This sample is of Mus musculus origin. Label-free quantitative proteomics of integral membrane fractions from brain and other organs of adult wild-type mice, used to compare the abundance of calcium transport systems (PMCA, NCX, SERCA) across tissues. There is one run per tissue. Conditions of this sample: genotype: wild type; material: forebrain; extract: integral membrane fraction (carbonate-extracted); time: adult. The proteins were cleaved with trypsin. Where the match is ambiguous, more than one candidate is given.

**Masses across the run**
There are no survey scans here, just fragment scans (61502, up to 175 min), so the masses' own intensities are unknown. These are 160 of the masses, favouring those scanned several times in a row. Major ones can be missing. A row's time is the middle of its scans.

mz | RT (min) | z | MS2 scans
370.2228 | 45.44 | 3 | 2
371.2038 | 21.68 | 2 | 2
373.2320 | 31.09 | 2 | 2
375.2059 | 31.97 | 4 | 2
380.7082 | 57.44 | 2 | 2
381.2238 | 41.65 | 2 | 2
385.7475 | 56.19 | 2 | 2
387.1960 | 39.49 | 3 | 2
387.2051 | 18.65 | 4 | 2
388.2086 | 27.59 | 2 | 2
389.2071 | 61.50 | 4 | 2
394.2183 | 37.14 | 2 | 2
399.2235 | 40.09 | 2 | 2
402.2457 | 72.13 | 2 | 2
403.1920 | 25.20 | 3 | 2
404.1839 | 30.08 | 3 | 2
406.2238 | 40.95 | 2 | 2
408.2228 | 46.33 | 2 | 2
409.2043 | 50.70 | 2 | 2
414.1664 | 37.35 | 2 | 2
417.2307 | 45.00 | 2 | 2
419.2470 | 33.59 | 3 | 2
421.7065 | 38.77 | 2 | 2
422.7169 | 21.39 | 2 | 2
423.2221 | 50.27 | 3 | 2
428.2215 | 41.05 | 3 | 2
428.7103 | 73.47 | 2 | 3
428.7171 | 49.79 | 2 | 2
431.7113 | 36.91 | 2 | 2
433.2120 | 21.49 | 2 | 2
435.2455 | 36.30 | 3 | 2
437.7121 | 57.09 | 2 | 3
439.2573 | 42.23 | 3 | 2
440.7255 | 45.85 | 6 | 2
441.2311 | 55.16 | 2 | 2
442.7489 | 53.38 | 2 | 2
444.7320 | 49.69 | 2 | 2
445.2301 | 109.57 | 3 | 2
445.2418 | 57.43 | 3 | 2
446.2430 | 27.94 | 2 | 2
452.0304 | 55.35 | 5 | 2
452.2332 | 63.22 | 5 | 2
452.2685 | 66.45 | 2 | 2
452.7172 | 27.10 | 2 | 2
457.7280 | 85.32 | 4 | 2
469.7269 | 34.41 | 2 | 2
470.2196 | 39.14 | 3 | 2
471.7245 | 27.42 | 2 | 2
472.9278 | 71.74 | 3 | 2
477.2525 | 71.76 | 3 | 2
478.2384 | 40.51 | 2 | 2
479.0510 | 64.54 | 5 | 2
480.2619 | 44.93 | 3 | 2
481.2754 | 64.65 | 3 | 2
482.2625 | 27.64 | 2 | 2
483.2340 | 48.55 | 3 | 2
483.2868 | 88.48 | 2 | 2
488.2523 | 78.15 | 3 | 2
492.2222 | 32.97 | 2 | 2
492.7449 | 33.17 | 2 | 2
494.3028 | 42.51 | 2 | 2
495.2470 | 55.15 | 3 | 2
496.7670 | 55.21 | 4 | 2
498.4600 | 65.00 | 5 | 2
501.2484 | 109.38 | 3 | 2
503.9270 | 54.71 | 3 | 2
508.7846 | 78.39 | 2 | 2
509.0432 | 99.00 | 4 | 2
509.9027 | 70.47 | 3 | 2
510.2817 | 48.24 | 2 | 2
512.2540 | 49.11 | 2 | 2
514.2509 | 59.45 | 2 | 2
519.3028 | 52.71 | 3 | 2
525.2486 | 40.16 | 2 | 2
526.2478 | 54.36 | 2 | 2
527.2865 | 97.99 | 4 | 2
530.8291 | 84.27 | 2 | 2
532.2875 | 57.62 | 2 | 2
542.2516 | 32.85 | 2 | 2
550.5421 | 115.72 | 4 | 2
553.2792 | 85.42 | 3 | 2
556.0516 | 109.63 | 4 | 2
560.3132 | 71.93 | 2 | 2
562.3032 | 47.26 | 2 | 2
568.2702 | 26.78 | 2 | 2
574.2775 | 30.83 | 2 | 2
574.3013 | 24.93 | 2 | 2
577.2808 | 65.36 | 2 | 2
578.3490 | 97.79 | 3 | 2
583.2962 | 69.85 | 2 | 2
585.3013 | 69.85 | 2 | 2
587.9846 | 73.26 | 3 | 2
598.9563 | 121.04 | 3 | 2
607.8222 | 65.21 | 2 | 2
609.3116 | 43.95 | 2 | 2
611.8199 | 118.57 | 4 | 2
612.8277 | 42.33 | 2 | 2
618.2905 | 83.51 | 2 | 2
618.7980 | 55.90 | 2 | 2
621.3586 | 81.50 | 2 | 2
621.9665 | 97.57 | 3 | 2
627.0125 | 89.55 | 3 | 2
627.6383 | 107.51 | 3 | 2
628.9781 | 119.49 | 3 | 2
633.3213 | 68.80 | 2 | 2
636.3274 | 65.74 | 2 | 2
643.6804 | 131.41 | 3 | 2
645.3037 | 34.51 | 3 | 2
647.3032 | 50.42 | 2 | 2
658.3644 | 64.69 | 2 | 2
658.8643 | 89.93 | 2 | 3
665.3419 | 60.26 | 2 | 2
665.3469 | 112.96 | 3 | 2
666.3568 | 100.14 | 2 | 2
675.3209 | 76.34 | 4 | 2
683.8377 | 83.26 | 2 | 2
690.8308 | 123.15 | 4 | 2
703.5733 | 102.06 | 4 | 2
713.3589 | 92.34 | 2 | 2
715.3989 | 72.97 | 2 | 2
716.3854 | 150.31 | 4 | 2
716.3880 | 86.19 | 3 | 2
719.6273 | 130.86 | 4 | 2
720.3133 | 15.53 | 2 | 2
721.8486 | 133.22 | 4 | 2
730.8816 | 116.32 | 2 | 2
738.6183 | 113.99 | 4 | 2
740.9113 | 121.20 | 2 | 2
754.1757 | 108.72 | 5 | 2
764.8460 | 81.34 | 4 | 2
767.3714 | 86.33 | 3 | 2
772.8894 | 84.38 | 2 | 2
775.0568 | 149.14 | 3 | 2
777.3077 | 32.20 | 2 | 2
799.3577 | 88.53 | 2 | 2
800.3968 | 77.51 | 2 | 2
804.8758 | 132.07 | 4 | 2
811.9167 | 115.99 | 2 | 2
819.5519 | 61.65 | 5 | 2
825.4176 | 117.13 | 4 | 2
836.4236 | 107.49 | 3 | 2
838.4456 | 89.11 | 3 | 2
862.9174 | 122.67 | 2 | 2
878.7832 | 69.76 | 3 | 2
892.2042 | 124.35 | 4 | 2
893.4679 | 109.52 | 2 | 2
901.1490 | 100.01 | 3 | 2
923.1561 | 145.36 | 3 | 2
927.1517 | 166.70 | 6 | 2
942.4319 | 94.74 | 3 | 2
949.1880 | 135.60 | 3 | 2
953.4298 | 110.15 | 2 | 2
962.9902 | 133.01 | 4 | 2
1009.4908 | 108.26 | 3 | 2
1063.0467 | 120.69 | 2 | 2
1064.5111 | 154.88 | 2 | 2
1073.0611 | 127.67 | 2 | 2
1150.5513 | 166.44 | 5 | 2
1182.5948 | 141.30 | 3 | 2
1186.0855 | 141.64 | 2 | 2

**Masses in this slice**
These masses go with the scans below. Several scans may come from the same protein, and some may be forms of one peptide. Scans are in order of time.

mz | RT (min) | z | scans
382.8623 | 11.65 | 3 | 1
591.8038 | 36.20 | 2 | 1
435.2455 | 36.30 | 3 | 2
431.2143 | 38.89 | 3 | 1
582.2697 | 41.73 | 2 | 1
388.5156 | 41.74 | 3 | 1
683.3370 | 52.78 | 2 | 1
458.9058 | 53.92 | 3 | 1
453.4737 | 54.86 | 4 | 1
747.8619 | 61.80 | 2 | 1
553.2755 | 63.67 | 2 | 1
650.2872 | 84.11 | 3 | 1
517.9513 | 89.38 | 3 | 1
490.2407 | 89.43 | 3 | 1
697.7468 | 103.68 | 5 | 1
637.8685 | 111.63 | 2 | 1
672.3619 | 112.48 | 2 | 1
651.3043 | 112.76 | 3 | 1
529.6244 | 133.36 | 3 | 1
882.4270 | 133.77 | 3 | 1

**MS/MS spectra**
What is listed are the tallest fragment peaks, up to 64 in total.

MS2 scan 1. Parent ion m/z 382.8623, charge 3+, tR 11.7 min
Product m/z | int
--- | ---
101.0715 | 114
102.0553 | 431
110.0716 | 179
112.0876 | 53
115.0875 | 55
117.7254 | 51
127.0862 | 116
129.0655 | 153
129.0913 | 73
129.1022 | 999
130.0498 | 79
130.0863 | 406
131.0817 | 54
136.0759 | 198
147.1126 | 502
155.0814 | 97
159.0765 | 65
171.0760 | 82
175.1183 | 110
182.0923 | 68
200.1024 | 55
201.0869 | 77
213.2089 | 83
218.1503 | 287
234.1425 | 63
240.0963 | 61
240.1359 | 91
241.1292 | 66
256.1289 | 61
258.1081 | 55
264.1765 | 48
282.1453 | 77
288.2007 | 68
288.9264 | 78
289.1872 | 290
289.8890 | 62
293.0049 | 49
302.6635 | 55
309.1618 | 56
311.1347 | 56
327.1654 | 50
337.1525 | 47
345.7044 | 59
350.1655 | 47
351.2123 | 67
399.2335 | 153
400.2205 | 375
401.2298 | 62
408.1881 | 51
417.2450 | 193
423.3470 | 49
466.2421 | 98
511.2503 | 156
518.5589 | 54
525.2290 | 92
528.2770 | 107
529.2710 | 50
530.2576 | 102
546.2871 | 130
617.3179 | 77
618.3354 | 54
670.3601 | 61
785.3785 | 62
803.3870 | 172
Peaks accounted for: 147.1126 y1 | 218.1503 y2 | 289.1872 y3 | 417.2450 y4 | 546.2871 y5 | 617.3179 y6 | 309.1618 y6^2 | 803.3870 y8 | 466.2421 y9^2 | 530.2576 b5 | 129.1022 y1-18 | 130.0863 y1-17 | 399.2335 y4-18 | 400.2205 y4-17 | 528.2770 y5-18 | 785.3785 y8-18 | 327.1654 b3-17 | 240.0963 int. GEA-18 | 258.1081 int. GEA | 101.0715 Imm-Q | 102.0553 Imm-E
Leading candidate: NTKGEAEQAAK (very strong)
From: Interleukin-1 receptor accessory protein (Il1rap, Q61730)

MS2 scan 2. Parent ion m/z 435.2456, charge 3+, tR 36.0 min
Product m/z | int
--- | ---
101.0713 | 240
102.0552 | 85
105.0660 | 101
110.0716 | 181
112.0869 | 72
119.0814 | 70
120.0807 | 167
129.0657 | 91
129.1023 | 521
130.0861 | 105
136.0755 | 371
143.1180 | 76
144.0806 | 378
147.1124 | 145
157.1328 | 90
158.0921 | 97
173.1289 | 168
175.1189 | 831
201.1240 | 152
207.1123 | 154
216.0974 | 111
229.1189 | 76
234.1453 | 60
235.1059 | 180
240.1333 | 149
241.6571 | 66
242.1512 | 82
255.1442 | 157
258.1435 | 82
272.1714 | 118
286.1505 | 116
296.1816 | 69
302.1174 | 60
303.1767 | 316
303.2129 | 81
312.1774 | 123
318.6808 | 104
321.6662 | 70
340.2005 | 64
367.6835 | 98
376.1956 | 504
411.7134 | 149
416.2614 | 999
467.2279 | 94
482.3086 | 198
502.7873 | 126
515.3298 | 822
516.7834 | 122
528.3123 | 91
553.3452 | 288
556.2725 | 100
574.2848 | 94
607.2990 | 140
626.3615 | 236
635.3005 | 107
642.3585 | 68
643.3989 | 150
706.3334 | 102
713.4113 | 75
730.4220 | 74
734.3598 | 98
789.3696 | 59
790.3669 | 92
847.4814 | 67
Peaks accounted for: 175.1189 y1 | 272.1714 y2 | 482.3086 y4 | 241.6571 y4^2 | 553.3452 y5 | 318.6808 b5^2 | 376.1956 b6^2 | 411.7134 b7^2 | 516.7834 b9^2 | 158.0921 y1-17 | 255.1442 y2-17 | 296.1816 b2-17 | 734.3598 b6-17 | 367.6835 b6-17^2 | 102.0552 Imm-E | 112.0869 Imm-R-17
Leading candidate: RRPPEDAPLPR (very strong)
From: Immunoglobulin-like domain-containing receptor 2 (Ildr2, B5TVM2)

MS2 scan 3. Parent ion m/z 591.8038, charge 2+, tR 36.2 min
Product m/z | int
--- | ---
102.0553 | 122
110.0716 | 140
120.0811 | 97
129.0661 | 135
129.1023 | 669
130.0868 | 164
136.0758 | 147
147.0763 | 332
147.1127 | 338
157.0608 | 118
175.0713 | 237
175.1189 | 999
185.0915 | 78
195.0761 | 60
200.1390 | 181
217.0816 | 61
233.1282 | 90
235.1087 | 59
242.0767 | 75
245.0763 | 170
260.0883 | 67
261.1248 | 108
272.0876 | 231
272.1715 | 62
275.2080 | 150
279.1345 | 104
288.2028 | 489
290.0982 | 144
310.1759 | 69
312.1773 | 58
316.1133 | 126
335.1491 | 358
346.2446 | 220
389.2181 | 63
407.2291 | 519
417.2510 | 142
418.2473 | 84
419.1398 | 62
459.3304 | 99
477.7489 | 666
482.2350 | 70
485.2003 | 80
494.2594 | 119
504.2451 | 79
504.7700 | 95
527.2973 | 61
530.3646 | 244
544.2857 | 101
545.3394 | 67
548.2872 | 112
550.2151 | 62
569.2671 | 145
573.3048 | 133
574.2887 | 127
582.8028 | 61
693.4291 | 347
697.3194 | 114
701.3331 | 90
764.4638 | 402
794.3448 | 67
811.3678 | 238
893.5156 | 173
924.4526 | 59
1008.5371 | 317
Peaks accounted for: 147.1127 y1 | 275.2080 y2 | 346.2446 y3 | 459.3304 y4 | 530.3646 y5 | 693.4291 y6 | 764.4638 y7 | 893.5156 y8 | 1008.5371 y9 | 504.7700 y9^2 | 548.2872 y10^2 | 175.0713 b2 | 290.0982 b3 | 419.1398 b4 | 129.1023 y1-18 | 130.0868 y1-17 | 157.0608 b2-18 | 272.0876 b3-18 | 147.0763 a2 | 582.8028 prec-18^2 | 316.1133 int. DEA | 102.0553 Imm-E | 136.0758 Imm-Y
Leading candidate: SSDEAYAIAKK (very strong)
From: Succinate--CoA ligase [ADP-forming] subunit beta, mitochondrial (Sucla2, Q9Z2I9)

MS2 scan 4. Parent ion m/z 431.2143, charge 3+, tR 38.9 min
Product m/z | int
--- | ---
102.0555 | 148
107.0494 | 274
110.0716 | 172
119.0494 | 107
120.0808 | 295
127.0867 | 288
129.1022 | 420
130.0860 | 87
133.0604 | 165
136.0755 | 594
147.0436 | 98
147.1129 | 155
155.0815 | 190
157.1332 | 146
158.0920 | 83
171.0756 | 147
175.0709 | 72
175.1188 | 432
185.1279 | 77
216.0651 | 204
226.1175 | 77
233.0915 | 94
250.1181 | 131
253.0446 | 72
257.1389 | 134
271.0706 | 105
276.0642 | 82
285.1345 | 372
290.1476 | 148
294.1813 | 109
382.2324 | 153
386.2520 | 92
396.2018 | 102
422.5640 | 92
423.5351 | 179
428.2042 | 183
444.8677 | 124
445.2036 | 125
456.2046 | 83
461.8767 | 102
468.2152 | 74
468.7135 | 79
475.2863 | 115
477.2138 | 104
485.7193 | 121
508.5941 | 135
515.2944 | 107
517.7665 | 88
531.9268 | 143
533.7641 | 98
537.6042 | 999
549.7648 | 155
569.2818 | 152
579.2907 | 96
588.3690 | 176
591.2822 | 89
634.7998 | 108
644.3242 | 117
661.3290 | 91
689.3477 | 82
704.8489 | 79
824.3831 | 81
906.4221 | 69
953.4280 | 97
Peaks accounted for: 175.1188 y1 | 290.1476 y2 | 661.3290 y5 | 824.3831 y6 | 953.4280 y7 | 477.2138 y7^2 | 533.7641 y8^2 | 569.2818 y9^2 | 155.0815 b2 | 226.1175 b3 | 158.0920 y1-17 | 468.2152 y7-18^2 | 468.7135 y7-17^2 | 127.0867 a2 | 102.0555 Imm-E | 136.0755 Imm-Y
Leading candidate: GPALEYNKEDR (very strong)
From: Immunoglobulin-like domain-containing receptor 2 (Ildr2, B5TVM2)

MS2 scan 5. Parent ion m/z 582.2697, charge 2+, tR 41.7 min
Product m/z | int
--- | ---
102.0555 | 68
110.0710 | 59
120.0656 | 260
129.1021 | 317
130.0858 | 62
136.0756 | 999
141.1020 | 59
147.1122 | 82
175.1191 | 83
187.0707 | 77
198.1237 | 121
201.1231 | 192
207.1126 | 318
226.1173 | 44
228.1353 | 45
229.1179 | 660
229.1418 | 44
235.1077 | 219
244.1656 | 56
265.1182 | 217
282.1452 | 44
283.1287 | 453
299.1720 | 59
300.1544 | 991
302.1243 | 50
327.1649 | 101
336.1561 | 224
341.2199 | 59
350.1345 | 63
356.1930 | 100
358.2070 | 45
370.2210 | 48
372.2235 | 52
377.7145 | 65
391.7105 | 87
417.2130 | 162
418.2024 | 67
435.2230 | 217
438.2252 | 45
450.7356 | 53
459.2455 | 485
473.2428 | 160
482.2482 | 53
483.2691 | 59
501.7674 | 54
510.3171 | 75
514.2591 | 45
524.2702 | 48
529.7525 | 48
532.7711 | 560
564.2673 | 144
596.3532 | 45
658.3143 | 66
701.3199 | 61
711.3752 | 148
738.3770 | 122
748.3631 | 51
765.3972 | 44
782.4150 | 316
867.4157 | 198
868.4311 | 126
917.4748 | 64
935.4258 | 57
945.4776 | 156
Peaks accounted for: 147.1122 y1 | 564.2673 y5 | 701.3199 y6 | 935.4258 y8 | 229.1179 b2 | 129.1021 y1-18 | 130.0858 y1-17 | 201.1231 a2 | 102.0555 Imm-E | 110.0710 Imm-H
Leading candidate: DLSFHSNSEK (strong)
From: Immunoglobulin-like domain-containing receptor 2 (Ildr2, B5TVM2)

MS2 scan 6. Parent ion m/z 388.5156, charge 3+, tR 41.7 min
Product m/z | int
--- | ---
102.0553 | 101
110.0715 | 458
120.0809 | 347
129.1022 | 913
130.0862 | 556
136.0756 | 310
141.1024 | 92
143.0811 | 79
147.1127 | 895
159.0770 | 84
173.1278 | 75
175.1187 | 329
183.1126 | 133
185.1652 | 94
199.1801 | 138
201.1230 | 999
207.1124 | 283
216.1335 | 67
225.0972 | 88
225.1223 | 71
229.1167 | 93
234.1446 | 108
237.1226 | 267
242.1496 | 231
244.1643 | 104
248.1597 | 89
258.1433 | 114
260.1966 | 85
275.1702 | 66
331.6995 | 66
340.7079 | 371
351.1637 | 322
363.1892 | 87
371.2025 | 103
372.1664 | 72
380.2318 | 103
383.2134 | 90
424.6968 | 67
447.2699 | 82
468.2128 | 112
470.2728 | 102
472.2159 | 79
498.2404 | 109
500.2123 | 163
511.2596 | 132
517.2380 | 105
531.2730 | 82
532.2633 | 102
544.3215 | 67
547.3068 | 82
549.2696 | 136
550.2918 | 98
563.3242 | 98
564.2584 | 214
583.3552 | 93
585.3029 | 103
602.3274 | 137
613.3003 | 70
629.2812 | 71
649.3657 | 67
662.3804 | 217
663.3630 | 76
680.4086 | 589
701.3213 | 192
The same neutral mass as scan 5, in a different charge state and at about the same time. The peaks in common include that scan's b2, y1, y5 and y6.
Peaks accounted for: 147.1127 y1 | 363.1892 y3 | 564.2584 y5 | 701.3213 y6 | 351.1637 y6^2 | 424.6968 y7^2 | 468.2128 y8^2 | 229.1167 b2 | 129.1022 y1-18 | 130.0862 y1-17 | 258.1433 y2-18 | 500.2123 b9-18^2 | 201.1230 a2 | 372.1664 int. SFH | 102.0553 Imm-E | 110.0715 Imm-H | 120.0809 Imm-F
Leading candidate: DLSFHSNSEK (very strong)
From: Immunoglobulin-like domain-containing receptor 2 (Ildr2, B5TVM2)

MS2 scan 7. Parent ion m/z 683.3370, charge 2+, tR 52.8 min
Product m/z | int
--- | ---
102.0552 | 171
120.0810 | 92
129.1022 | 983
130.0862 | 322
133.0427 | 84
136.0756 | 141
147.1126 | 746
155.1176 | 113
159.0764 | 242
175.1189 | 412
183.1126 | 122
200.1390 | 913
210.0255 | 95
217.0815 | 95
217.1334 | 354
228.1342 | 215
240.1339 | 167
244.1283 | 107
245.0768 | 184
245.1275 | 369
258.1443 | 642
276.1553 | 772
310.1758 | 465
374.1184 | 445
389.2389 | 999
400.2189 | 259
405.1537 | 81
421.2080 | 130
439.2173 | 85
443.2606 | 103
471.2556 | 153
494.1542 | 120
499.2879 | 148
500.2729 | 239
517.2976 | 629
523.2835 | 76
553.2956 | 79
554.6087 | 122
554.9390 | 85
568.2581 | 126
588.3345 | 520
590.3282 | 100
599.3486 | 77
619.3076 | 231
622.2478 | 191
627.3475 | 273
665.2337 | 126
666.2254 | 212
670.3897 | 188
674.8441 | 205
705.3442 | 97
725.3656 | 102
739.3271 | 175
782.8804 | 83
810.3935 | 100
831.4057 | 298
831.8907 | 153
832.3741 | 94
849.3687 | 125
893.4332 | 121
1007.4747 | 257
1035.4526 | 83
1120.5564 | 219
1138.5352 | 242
Peaks accounted for: 147.1126 y1 | 276.1553 y2 | 389.2389 y3 | 517.2976 y4 | 588.3345 y5 | 739.3271 y6 | 1138.5352 y10 | 228.1342 b2 | 471.2556 b4 | 627.3475 b6 | 849.3687 b8 | 129.1022 y1-18 | 130.0862 y1-17 | 258.1443 y2-18 | 499.2879 y4-18 | 500.2729 y4-17 | 200.1390 a2 | 443.2606 a4 | 599.3486 a6 | 244.1283 int. KD | 400.2189 int. KDGV | 102.0552 Imm-E
Leading candidate: NIKDGVC[+47.9847]AQIEK (strong)
From: CaM kinase-like vesicle-associated protein (Camkv, Q3UHL1)

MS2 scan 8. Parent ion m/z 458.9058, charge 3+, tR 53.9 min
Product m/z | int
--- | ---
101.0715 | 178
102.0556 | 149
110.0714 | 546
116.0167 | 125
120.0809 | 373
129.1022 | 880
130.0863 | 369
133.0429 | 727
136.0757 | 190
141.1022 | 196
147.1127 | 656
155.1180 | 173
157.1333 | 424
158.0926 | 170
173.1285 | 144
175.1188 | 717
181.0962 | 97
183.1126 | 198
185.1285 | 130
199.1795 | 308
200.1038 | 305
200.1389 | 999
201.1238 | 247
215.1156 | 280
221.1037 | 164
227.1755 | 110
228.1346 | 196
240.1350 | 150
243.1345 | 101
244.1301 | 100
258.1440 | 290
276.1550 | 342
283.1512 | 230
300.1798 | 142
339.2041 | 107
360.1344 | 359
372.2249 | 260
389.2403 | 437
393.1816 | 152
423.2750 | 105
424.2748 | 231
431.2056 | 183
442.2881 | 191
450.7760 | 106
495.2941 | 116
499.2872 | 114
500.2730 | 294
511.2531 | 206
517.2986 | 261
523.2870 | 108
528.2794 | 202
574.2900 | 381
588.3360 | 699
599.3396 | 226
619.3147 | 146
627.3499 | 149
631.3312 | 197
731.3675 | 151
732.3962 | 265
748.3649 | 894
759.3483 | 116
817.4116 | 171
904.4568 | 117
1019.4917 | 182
Compared with scan 7, the neutral mass is about 9.04 Da heavier. Shared peaks include scan 7's b2, b6, y1, y2, y3, y4 and y5. Shifted by that mass: scan 7's y6 to 748.3649.
Peaks accounted for: 147.1127 y1 | 276.1550 y2 | 389.2403 y3 | 517.2986 y4 | 588.3360 y5 | 748.3649 y6 | 904.4568 y8 | 1019.4917 y9 | 574.2900 y10^2 | 228.1346 b2 | 528.2794 b5 | 627.3499 b6 | 129.1022 y1-18 | 130.0863 y1-17 | 258.1440 y2-18 | 499.2872 y4-18 | 500.2730 y4-17 | 339.2041 b3-17 | 511.2531 b5-17 | 200.1389 a2 | 360.1344 int. C[+57.0215]AQ | 101.0715 Imm-Q | 102.0556 Imm-E | 133.0429 Imm-C(cam)
Leading candidate: NIKDGVC[+57.0215]AQIEK (very strong)
From: CaM kinase-like vesicle-associated protein (Camkv, Q3UHL1)

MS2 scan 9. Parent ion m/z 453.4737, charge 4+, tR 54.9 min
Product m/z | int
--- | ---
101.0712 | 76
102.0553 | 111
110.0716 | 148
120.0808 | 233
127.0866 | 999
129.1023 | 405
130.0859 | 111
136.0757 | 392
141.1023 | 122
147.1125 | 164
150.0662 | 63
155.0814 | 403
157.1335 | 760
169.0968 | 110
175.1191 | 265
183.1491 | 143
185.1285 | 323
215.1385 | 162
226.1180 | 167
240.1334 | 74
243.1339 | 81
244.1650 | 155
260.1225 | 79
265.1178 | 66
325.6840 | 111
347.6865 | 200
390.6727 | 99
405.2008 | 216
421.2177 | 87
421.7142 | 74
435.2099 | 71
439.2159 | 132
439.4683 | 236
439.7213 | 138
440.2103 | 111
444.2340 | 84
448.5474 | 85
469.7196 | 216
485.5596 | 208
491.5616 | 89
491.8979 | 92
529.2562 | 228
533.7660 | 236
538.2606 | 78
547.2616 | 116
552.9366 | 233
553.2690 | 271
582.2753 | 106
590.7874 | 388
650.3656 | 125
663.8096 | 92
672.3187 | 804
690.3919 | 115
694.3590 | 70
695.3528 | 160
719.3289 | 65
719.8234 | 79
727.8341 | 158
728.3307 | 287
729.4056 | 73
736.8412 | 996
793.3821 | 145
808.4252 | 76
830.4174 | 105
Against scan 4, this peptide measures about 519.24 Da heavier. The peaks in common include scan 4's b2, b3 and y1. Moved by the same mass, divided by the ion's charge: that scan's y7^2 to 736.8412 (y11^2 here), y8^2 to 793.3821 (y12^2 here).
Peaks accounted for: 175.1191 y1 | 538.2606 y4 | 694.3590 y5 | 347.6865 y5^2 | 405.2008 y6^2 | 469.7196 y7^2 | 533.7660 y8^2 | 590.7874 y9^2 | 672.3187 y10^2 | 448.5474 y10^3 | 736.8412 y11^2 | 491.5616 y11^3 | 793.3821 y12^2 | 529.2562 y12^3 | 552.9366 y13^3 | 439.2159 y14^4 | 155.0814 b2 | 226.1180 b3 | 582.2753 y9-17^2 | 663.8096 y10-17^2 | 727.8341 y11-18^2 | 728.3307 b7-17 | 127.0866 a2 | 141.1023 int. PA-28 | 157.1335 int. AL-28 | 169.0968 int. PA | 185.1285 int. AL | 215.1385 int. LE-28 | 243.1339 int. LE | 102.0553 Imm-E | 120.0808 Imm-F | 136.0757 Imm-Y | 439.4683 y14^4 13C | 439.7213 y14^4 13C2 | 491.8979 y11^3 13C | 553.2690 y13^3 13C
Leading candidate: GPALEYNKEDRESFR (very strong)
From: Immunoglobulin-like domain-containing receptor 2 (Ildr2, B5TVM2)

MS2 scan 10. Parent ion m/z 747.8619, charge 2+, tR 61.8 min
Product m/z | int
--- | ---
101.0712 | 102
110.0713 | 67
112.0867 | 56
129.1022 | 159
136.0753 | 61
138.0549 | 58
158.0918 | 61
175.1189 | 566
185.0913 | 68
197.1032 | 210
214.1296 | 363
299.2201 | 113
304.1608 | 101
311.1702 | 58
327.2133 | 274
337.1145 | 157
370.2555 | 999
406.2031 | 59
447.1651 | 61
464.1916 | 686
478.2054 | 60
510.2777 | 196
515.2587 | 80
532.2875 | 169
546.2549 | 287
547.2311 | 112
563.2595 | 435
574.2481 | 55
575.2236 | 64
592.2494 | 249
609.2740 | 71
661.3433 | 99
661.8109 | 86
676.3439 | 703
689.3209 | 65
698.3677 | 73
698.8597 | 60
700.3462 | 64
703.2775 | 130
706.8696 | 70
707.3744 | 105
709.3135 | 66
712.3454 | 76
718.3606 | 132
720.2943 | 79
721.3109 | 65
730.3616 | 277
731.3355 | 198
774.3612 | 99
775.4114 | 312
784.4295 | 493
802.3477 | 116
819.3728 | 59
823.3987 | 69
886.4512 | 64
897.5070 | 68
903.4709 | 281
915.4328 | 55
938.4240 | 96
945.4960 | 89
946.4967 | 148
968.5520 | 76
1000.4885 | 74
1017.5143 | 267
Peaks accounted for: 175.1189 y1 | 304.1608 y2 | 464.1916 y3 | 563.2595 y4 | 676.3439 y5 | 775.4114 y6 | 903.4709 y7 | 1017.5143 y8 | 214.1296 b2 | 327.2133 b3 | 478.2054 b4 | 592.2494 b5 | 819.3728 b7 | 158.0918 y1-17 | 447.1651 y3-17 | 886.4512 y7-17 | 1000.4885 y8-17 | 197.1032 b2-17 | 575.2236 b5-17 | 703.2775 b6-17 | 802.3477 b7-17 | 915.4328 b8-17 | 299.2201 a3 | 101.0712 Imm-Q | 112.0867 Imm-R-17
Leading candidate: GRIC[+47.9847]NQVLVC[+57.0215]ER (strong)
From: Succinate--CoA ligase [ADP-forming] subunit beta, mitochondrial (Sucla2, Q9Z2I9)

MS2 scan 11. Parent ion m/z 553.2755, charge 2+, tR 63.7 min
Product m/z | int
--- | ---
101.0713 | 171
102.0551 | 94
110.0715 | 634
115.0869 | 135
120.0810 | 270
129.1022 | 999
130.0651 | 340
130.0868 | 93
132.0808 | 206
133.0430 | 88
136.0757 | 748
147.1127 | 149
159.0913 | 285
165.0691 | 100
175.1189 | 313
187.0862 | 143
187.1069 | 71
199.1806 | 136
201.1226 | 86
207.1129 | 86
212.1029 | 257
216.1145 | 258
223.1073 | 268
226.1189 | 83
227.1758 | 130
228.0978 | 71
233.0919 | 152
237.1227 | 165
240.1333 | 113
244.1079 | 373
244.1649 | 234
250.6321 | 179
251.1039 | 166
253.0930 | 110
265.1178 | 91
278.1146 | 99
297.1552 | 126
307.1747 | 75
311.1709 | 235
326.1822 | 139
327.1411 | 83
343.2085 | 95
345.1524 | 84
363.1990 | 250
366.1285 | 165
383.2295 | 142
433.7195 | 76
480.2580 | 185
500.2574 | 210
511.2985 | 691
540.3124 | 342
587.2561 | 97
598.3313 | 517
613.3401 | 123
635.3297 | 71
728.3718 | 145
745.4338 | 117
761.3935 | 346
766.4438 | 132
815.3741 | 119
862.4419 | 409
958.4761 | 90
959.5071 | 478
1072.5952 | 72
Peaks accounted for: 175.1189 y1 | 343.2085 y3 | 511.2985 y5 | 598.3313 y6 | 761.3935 y7 | 862.4419 y8 | 244.1079 b2 | 345.1524 b3 | 326.1822 y3-17 | 327.1411 b3-18 | 216.1145 a2 | 240.1333 int. APA | 136.0757 Imm-Y | 159.0913 Imm-W
Leading candidate: GWTYSPAPAR (very strong)
From: Immunoglobulin-like domain-containing receptor 2 (Ildr2, B5TVM2)

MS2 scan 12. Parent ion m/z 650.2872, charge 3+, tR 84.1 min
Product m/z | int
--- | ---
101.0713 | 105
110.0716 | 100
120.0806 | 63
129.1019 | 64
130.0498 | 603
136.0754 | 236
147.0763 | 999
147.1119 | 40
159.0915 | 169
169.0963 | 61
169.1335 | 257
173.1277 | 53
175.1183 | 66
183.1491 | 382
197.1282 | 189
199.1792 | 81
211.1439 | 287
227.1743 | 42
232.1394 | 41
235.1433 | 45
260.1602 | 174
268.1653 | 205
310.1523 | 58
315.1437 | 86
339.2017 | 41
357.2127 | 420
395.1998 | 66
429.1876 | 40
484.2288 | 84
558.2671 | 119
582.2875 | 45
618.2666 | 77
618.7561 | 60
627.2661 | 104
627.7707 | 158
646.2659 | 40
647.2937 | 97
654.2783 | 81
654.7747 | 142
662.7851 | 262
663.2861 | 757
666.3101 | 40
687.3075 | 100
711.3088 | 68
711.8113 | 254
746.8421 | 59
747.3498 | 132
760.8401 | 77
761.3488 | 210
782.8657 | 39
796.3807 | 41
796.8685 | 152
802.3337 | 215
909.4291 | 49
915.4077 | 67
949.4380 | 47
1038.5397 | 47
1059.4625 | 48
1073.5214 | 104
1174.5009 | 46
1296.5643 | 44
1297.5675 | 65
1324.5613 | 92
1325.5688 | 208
Peaks accounted for: 175.1183 y1 | 232.1394 y2 | 395.1998 y3 | 558.2671 y4 | 687.3075 y5 | 802.3337 y6 | 915.4077 y7 | 1059.4625 y9 | 1174.5009 y10 | 484.2288 b5 | 647.2937 b6 | 315.1437 b6-18^2 | 101.0713 Imm-Q | 110.0716 Imm-H | 120.0806 Imm-F | 136.0754 Imm-Y
Leading candidate: AHGAFYQDGSLDEYYGR (very strong)
From: Immunoglobulin-like domain-containing receptor 2 (Ildr2, B5TVM2)
Probable co-eluting peptide: WQNVHFHC[+57.0215]SGAPVAPLQ, charge 3, m/z 649.98; its peaks: 147.0763 y1 | 260.1602 y2 | 357.2127 y3 | 429.1876 b3 | 949.4380 b7 | 1324.5613 b11

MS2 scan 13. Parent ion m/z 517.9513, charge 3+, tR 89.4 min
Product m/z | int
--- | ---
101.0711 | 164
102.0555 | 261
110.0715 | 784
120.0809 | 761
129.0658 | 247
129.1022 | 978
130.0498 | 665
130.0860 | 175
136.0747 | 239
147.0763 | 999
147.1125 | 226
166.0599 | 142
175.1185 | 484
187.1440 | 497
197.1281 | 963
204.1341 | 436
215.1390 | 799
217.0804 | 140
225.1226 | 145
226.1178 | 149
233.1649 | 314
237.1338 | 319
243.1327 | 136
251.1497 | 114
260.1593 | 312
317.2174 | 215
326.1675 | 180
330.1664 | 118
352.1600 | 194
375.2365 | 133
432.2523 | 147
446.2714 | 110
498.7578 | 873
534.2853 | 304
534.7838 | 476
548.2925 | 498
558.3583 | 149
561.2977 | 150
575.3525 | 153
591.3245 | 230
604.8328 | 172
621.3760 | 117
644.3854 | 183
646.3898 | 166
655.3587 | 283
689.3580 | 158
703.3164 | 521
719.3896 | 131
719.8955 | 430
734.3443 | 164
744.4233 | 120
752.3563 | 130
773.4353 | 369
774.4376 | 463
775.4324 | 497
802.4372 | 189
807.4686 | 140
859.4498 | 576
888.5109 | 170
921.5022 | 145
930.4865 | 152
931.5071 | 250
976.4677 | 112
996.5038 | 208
Peaks accounted for: 147.1125 y1 | 204.1341 y2 | 317.2174 y3 | 558.3583 y5 | 744.4233 y7 | 859.4498 y8 | 996.5038 y9 | 498.7578 y9^2 | 548.2925 y10^2 | 604.8328 y11^2 | 655.3587 y12^2 | 243.1327 b2 | 129.1022 y1-18 | 130.0860 y1-17 | 225.1226 b2-18 | 326.1675 b3-18 | 976.4677 b9-18 | 102.0555 a1 | 215.1390 a2 | 352.1600 int. VHD | 101.0711 Imm-Q | 110.0715 Imm-H
Leading candidate: EITIVHDADLQIGK (very strong)
From: Immunoglobulin-like domain-containing receptor 2 (Ildr2, B5TVM2)
Probable co-eluting peptide: SNKGELSGLLHQLQEKER, charge 4, m/z 517.28; its peaks: 175.1185 y1 | 432.2523 y3 | 561.2977 y4 | 689.3580 y5 | 802.4372 y6

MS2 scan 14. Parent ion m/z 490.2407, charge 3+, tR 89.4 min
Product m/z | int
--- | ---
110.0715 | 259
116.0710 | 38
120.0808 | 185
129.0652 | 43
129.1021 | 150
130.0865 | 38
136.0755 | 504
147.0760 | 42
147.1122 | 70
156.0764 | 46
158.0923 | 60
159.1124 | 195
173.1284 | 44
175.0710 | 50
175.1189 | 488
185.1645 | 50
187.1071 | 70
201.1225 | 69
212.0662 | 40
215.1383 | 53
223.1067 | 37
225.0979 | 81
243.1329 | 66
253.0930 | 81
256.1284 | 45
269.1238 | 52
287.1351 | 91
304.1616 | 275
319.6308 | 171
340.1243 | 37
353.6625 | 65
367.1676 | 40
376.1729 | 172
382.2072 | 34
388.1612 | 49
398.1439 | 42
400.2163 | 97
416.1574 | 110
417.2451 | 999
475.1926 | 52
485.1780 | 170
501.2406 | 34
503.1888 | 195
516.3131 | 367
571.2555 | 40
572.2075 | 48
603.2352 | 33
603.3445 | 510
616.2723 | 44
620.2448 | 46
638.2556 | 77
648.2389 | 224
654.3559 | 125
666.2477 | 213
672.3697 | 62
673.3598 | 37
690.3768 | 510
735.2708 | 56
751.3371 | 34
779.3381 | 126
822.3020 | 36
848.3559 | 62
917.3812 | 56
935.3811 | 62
Peaks accounted for: 175.1189 y1 | 304.1616 y2 | 417.2451 y3 | 516.3131 y4 | 603.3445 y5 | 690.3768 y6 | 416.1574 b3 | 503.1888 b4 | 666.2477 b5 | 779.3381 b6 | 158.0923 y1-17 | 287.1351 y2-17 | 400.2163 y3-17 | 672.3697 y6-18 | 398.1439 b3-18 | 485.1780 b4-18 | 648.2389 b5-18 | 848.3559 b7-18 | 935.3811 b8-18 | 388.1612 a3 | 475.1926 a4 | 638.2556 a5 | 751.3371 a6 | 147.0760 int. SS-28 | 159.1124 int. SV-28 | 173.1284 int. LS-28 | 175.0710 int. SS | 187.1071 int. SV | 201.1225 int. LS | 215.1383 int. LE-28 | 225.0979 int. HS | 243.1329 int. LE | 253.0930 int. DH | 340.1243 int. DHS | 110.0715 Imm-H | 136.0755 Imm-Y
Leading candidate: YDHSYLSSVLER (very strong)
From: Immunoglobulin-like domain-containing receptor 2 (Ildr2, B5TVM2)

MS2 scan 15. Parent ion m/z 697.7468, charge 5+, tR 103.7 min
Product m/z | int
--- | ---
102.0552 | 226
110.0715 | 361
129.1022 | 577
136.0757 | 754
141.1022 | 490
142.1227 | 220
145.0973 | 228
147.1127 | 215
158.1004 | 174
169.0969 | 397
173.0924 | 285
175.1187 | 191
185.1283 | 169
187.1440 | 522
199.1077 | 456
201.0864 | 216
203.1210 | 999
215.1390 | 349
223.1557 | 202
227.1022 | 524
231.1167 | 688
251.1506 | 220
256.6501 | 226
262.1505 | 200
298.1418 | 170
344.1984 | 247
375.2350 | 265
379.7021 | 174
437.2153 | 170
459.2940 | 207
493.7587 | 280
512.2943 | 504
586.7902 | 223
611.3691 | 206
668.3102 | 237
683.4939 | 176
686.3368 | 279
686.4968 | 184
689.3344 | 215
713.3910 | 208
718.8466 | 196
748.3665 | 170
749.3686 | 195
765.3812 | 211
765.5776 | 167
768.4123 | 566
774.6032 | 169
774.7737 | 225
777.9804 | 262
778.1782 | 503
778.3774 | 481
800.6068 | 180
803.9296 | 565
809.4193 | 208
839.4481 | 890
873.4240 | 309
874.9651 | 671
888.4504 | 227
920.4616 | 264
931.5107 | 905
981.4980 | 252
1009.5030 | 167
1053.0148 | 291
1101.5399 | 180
Peaks accounted for: 147.1127 y1 | 748.3665 y6 | 809.4193 y14^2 | 888.4504 y16^2 | 1009.5030 y19^2 | 1053.0148 y20^2 | 215.1390 b2 | 129.1022 y1-18 | 187.1440 a2 | 102.0552 Imm-E | 110.0715 Imm-H
Leading candidate: ITAEEAISHEWISGNAASDKNIKDGVC[+57.0215]AQIEK (weak)
From: CaM kinase-like vesicle-associated protein (Camkv, Q3UHL1), if the peptide is right
Probable co-eluting peptide: APEPNNHTEYASIETGKVPRPEDTLTYADLDM[+15.9949]VHLSR, charge 6, m/z 698.01; its peaks: 169.0969 b2 | 175.1187 y1 | 262.1505 y2 | 298.1418 b3 | 375.2350 y3 | 512.2943 y4 | 873.4240 y7 | 1101.5399 y9

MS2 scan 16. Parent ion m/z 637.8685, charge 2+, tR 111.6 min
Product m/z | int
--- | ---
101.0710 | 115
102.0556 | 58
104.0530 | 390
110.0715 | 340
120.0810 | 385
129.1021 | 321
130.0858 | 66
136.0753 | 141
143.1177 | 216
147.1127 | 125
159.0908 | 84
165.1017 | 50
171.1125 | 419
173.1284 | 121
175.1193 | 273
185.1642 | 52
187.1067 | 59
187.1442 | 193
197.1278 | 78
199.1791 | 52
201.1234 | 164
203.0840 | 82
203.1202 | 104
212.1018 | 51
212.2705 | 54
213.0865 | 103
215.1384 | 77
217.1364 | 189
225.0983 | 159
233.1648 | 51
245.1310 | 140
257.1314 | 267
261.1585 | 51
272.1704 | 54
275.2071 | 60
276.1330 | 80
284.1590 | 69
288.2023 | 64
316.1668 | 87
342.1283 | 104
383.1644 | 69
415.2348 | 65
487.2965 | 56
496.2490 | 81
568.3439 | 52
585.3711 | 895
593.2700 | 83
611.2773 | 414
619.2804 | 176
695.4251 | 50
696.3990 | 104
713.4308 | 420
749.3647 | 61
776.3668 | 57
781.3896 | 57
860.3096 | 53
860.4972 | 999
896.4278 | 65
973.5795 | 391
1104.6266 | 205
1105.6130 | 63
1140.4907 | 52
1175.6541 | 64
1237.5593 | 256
Peaks accounted for: 175.1193 y1 | 288.2023 y2 | 585.3711 y5 | 713.4308 y6 | 860.4972 y7 | 973.5795 y8 | 487.2965 y8^2 | 1104.6266 y9 | 1175.6541 y10 | 171.1125 b2 | 415.2348 b4 | 568.3439 y5-17 | 695.4251 y6-18 | 696.3990 y6-17 | 143.1177 a2 | 173.1284 int. TV-28 | 201.1234 int. TV | 203.0840 int. AM | 217.1364 int. ML-28 | 233.1648 int. LF-28 | 245.1310 int. ML | 261.1585 int. LF | 276.1330 int. FQ | 316.1668 int. AML | 101.0710 Imm-Q | 104.0530 Imm-M | 120.0810 Imm-F
Leading candidate: VAMLFQPTVLR (very strong)
From: Immunoglobulin-like domain-containing receptor 2 (Ildr2, B5TVM2)

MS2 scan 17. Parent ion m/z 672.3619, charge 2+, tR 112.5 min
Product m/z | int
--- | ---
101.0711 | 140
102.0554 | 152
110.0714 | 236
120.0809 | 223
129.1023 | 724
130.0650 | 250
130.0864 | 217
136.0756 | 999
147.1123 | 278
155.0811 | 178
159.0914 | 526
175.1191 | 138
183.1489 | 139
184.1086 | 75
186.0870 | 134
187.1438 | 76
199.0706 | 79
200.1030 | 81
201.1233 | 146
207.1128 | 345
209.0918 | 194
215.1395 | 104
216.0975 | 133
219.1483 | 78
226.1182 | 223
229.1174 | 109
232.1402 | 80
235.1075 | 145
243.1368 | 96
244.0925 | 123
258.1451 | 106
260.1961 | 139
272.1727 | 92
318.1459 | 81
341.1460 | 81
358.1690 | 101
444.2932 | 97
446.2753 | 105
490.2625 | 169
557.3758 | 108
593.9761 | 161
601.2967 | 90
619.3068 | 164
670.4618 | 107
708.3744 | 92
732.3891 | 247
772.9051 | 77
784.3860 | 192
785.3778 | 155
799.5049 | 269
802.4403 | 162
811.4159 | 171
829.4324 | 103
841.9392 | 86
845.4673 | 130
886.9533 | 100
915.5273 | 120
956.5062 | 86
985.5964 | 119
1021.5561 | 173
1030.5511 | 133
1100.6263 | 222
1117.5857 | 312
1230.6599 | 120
Peaks accounted for: 175.1191 y1 | 232.1402 y2 | 444.2932 y4 | 557.3758 y5 | 670.4618 y6 | 799.5049 y7 | 985.5964 y9 | 1100.6263 y10 | 244.0925 b2 | 216.0975 a2 | 102.0554 Imm-E
Leading candidate: NEDSVELLVLGR (strong)
From: Immunoglobulin-like domain-containing receptor 2 (Ildr2, B5TVM2)
Probable co-eluting peptide: NKDLEGQLSDLEQRLEK, charge 3, m/z 672.35; its peaks: 147.1123 y1 | 358.1690 b3 | 785.3778 b7 | 802.4403 y6 | 915.5273 y7 | 1030.5511 y8 | 1117.5857 y9 | 1230.6599 y10

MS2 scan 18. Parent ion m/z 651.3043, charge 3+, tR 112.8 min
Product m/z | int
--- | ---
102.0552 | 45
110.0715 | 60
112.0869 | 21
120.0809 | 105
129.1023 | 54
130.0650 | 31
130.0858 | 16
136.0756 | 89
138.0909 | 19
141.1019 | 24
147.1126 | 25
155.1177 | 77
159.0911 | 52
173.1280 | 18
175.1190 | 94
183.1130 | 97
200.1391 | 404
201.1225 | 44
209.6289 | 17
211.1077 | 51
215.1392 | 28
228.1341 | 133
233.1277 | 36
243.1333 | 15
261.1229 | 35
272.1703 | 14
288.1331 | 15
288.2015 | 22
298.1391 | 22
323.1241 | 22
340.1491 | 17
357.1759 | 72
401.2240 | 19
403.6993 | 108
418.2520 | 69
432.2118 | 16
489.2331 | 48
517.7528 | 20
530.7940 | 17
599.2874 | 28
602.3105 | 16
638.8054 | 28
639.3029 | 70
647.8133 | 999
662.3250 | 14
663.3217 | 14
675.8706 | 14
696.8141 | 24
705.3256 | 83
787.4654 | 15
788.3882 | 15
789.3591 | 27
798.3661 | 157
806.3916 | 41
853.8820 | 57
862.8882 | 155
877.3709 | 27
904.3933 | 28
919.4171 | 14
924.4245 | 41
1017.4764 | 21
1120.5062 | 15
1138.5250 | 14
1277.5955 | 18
Peaks accounted for: 175.1190 y1 | 418.2520 y3 | 209.6289 y3^2 | 806.3916 y6 | 403.6993 y6^2 | 517.7528 y8^2 | 599.2874 y9^2 | 647.8133 y10^2 | 705.3256 y11^2 | 798.3661 y12^2 | 862.8882 y13^2 | 228.1341 b2 | 357.1759 b3 | 401.2240 y3-17 | 788.3882 y6-18 | 789.3591 y6-17 | 904.3933 y7-17 | 1017.4764 y8-17 | 1277.5955 y10-17 | 638.8054 y10-18^2 | 639.3029 y10-17^2 | 696.8141 y11-17^2 | 853.8820 y13-18^2 | 211.1077 b2-17 | 340.1491 b3-17 | 200.1391 a2 | 215.1392 int. LE-28 | 233.1277 int. PY-28 | 243.1333 int. LE | 261.1229 int. PY | 489.2331 int. DPYL | 102.0552 Imm-E | 112.0869 Imm-R-17 | 136.0756 Imm-Y | 159.0911 Imm-W
Leading candidate: NLEWDPYLDC[+57.0215]LDSRR (very strong)
From: Immunoglobulin-like domain-containing receptor 2 (Ildr2, B5TVM2)

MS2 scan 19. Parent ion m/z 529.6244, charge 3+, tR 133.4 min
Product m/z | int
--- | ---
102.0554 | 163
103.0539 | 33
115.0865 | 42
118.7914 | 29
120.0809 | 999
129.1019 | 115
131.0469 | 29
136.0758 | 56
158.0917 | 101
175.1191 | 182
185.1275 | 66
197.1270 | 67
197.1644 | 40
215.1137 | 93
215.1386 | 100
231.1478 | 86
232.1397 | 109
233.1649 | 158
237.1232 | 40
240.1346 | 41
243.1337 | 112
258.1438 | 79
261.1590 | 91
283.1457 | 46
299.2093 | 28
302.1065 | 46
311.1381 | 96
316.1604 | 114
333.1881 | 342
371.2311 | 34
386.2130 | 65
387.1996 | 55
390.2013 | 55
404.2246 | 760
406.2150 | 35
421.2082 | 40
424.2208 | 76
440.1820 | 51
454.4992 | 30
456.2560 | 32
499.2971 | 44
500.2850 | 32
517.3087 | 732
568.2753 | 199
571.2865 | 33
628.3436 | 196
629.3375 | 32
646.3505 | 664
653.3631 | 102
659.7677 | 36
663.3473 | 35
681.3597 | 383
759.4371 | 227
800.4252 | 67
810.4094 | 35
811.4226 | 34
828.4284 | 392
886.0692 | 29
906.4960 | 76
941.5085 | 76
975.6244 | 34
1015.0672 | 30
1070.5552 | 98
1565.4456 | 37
Peaks accounted for: 175.1191 y1 | 232.1397 y2 | 333.1881 y3 | 404.2246 y4 | 517.3087 y5 | 646.3505 y6 | 759.4371 y7 | 906.4960 y8 | 258.1438 b2 | 421.2082 b3 | 568.2753 b4 | 681.3597 b5 | 828.4284 b6 | 941.5085 b7 | 1070.5552 b8 | 158.0917 y1-17 | 215.1137 y2-17 | 316.1604 y3-17 | 386.2130 y4-18 | 387.1996 y4-17 | 499.2971 y5-18 | 500.2850 y5-17 | 628.3436 y6-18 | 240.1346 b2-18 | 663.3473 b5-18 | 810.4094 b6-18 | 653.3631 a5 | 185.1275 int. LA | 215.1386 int. LE-28 | 233.1649 int. FI-28 | 243.1337 int. LE | 261.1590 int. FI | 283.1457 int. YF-28 | 311.1381 int. YF | 390.2013 int. FLE | 424.2208 int. YFI | 440.1820 int. EYF | 571.2865 int. YFIF | 102.0554 Imm-E | 120.0809 Imm-F | 136.0758 Imm-Y
Leading candidate: KEYFIFLELATGR (very strong)
From: CaM kinase-like vesicle-associated protein (Camkv, Q3UHL1)

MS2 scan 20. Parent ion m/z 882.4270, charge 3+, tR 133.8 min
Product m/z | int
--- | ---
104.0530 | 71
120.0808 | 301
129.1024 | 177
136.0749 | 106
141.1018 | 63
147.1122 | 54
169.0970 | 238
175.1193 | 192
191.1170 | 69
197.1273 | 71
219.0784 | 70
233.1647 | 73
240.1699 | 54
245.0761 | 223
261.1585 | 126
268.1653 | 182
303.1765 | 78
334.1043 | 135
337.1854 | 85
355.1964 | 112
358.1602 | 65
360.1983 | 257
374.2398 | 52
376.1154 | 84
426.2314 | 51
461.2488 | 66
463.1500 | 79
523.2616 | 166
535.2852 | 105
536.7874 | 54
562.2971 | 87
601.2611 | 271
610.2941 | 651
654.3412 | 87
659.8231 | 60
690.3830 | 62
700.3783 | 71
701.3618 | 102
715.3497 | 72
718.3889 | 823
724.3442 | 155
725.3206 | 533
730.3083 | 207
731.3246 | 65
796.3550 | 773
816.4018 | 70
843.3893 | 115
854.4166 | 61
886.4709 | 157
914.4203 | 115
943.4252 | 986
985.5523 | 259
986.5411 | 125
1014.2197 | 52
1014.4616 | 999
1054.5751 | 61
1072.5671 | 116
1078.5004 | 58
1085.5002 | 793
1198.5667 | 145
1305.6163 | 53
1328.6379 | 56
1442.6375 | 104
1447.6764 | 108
Peaks accounted for: 175.1193 y1 | 303.1765 y2 | 360.1983 y3 | 523.2616 y4 | 610.2941 y5 | 725.3206 y6 | 796.3550 y7 | 943.4252 y8 | 1014.4616 y9 | 1085.5002 y10 | 1198.5667 y11 | 1442.6375 y13 | 461.2488 b4 | 562.2971 b5 | 718.3889 b7 | 886.4709 b9 | 985.5523 b10 | 1072.5671 b11 | 536.7874 b11^2 | 659.8231 b13^2 | 1447.6764 b14 | 724.3442 b14^2 | 816.4018 b16^2 | 700.3783 b7-18 | 701.3618 b7-17 | 1054.5751 b11-18 | 715.3497 b14-18^2 | 141.1018 int. PA-28 | 169.0970 int. PA | 197.1273 int. VP | 219.0784 int. SM | 245.0761 int. DE | 268.1653 int. VPA | 334.1043 int. SMD | 355.1964 int. TGVP | 358.1602 int. DEL | 376.1154 int. MDE | 463.1500 int. SMDE | 601.2611 int. PAVSMD | 104.0530 Imm-M | 120.0808 Imm-F | 136.0749 Imm-Y
Leading candidate: KNFATGVPAVSMDELAAFADSYGQR (very strong)
From: Immunoglobulin-like domain-containing receptor 2 (Ildr2, B5TVM2)

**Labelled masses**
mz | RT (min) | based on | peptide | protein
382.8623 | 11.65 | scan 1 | NTKGEAEQAAK | Il1rap
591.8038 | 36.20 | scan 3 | SSDEAYAIAKK | Sucla2
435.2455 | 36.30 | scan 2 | RRPPEDAPLPR | Ildr2
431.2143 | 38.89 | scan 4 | GPALEYNKEDR | Ildr2
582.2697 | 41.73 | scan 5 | DLSFHSNSEK | Ildr2
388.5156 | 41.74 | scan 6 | DLSFHSNSEK | Ildr2
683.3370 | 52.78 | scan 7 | NIKDGVC[+47.9847]AQIEK | Camkv
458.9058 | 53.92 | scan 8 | NIKDGVC[+57.0215]AQIEK | Camkv
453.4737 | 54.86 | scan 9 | GPALEYNKEDRESFR | Ildr2
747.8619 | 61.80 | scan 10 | GRIC[+47.9847]NQVLVC[+57.0215]ER | Sucla2
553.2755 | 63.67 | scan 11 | GWTYSPAPAR | Ildr2
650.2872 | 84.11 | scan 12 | AHGAFYQDGSLDEYYGR | Ildr2
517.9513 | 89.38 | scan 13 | EITIVHDADLQIGK | Ildr2
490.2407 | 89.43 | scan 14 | YDHSYLSSVLER | Ildr2
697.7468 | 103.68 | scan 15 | ITAEEAISHEWISGNAASDKNIKDGVC[+57.0215]AQIEK (uncertain) | Camkv, if the peptide is right
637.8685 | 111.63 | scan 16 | VAMLFQPTVLR | Ildr2
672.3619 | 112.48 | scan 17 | NEDSVELLVLGR | Ildr2
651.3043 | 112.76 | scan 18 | NLEWDPYLDC[+57.0215]LDSRR | Ildr2
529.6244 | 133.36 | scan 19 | KEYFIFLELATGR | Camkv
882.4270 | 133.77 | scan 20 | KNFATGVPAVSMDELAAFADSYGQR | Ildr2

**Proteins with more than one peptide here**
- Scans 2, 4, 5, 6, 9, 11, 12, 13, 14, 16, 17, 18 and 20: 12 peptides of Immunoglobulin-like domain-containing receptor 2 (Ildr2, B5TVM2). These scans cover residues 46-56, 99-113, 136-149, 172-183, 402-416, 430-454, 478-494, 507-527, 539-550 and 631-640 of its 661 residues.
- Scans 3 and 10: 2 peptides of Succinate--CoA ligase [ADP-forming] subunit beta, mitochondrial (Sucla2, Q9Z2I9). These scans cover residues 79-89 and 149-160 of its 463 residues.
- Scans 7, 8 and 19: 2 peptides of CaM kinase-like vesicle-associated protein (Camkv, Q3UHL1). These scans cover residues 93-105 and 295-306 of its 512 residues. Scan 15 may belong here too.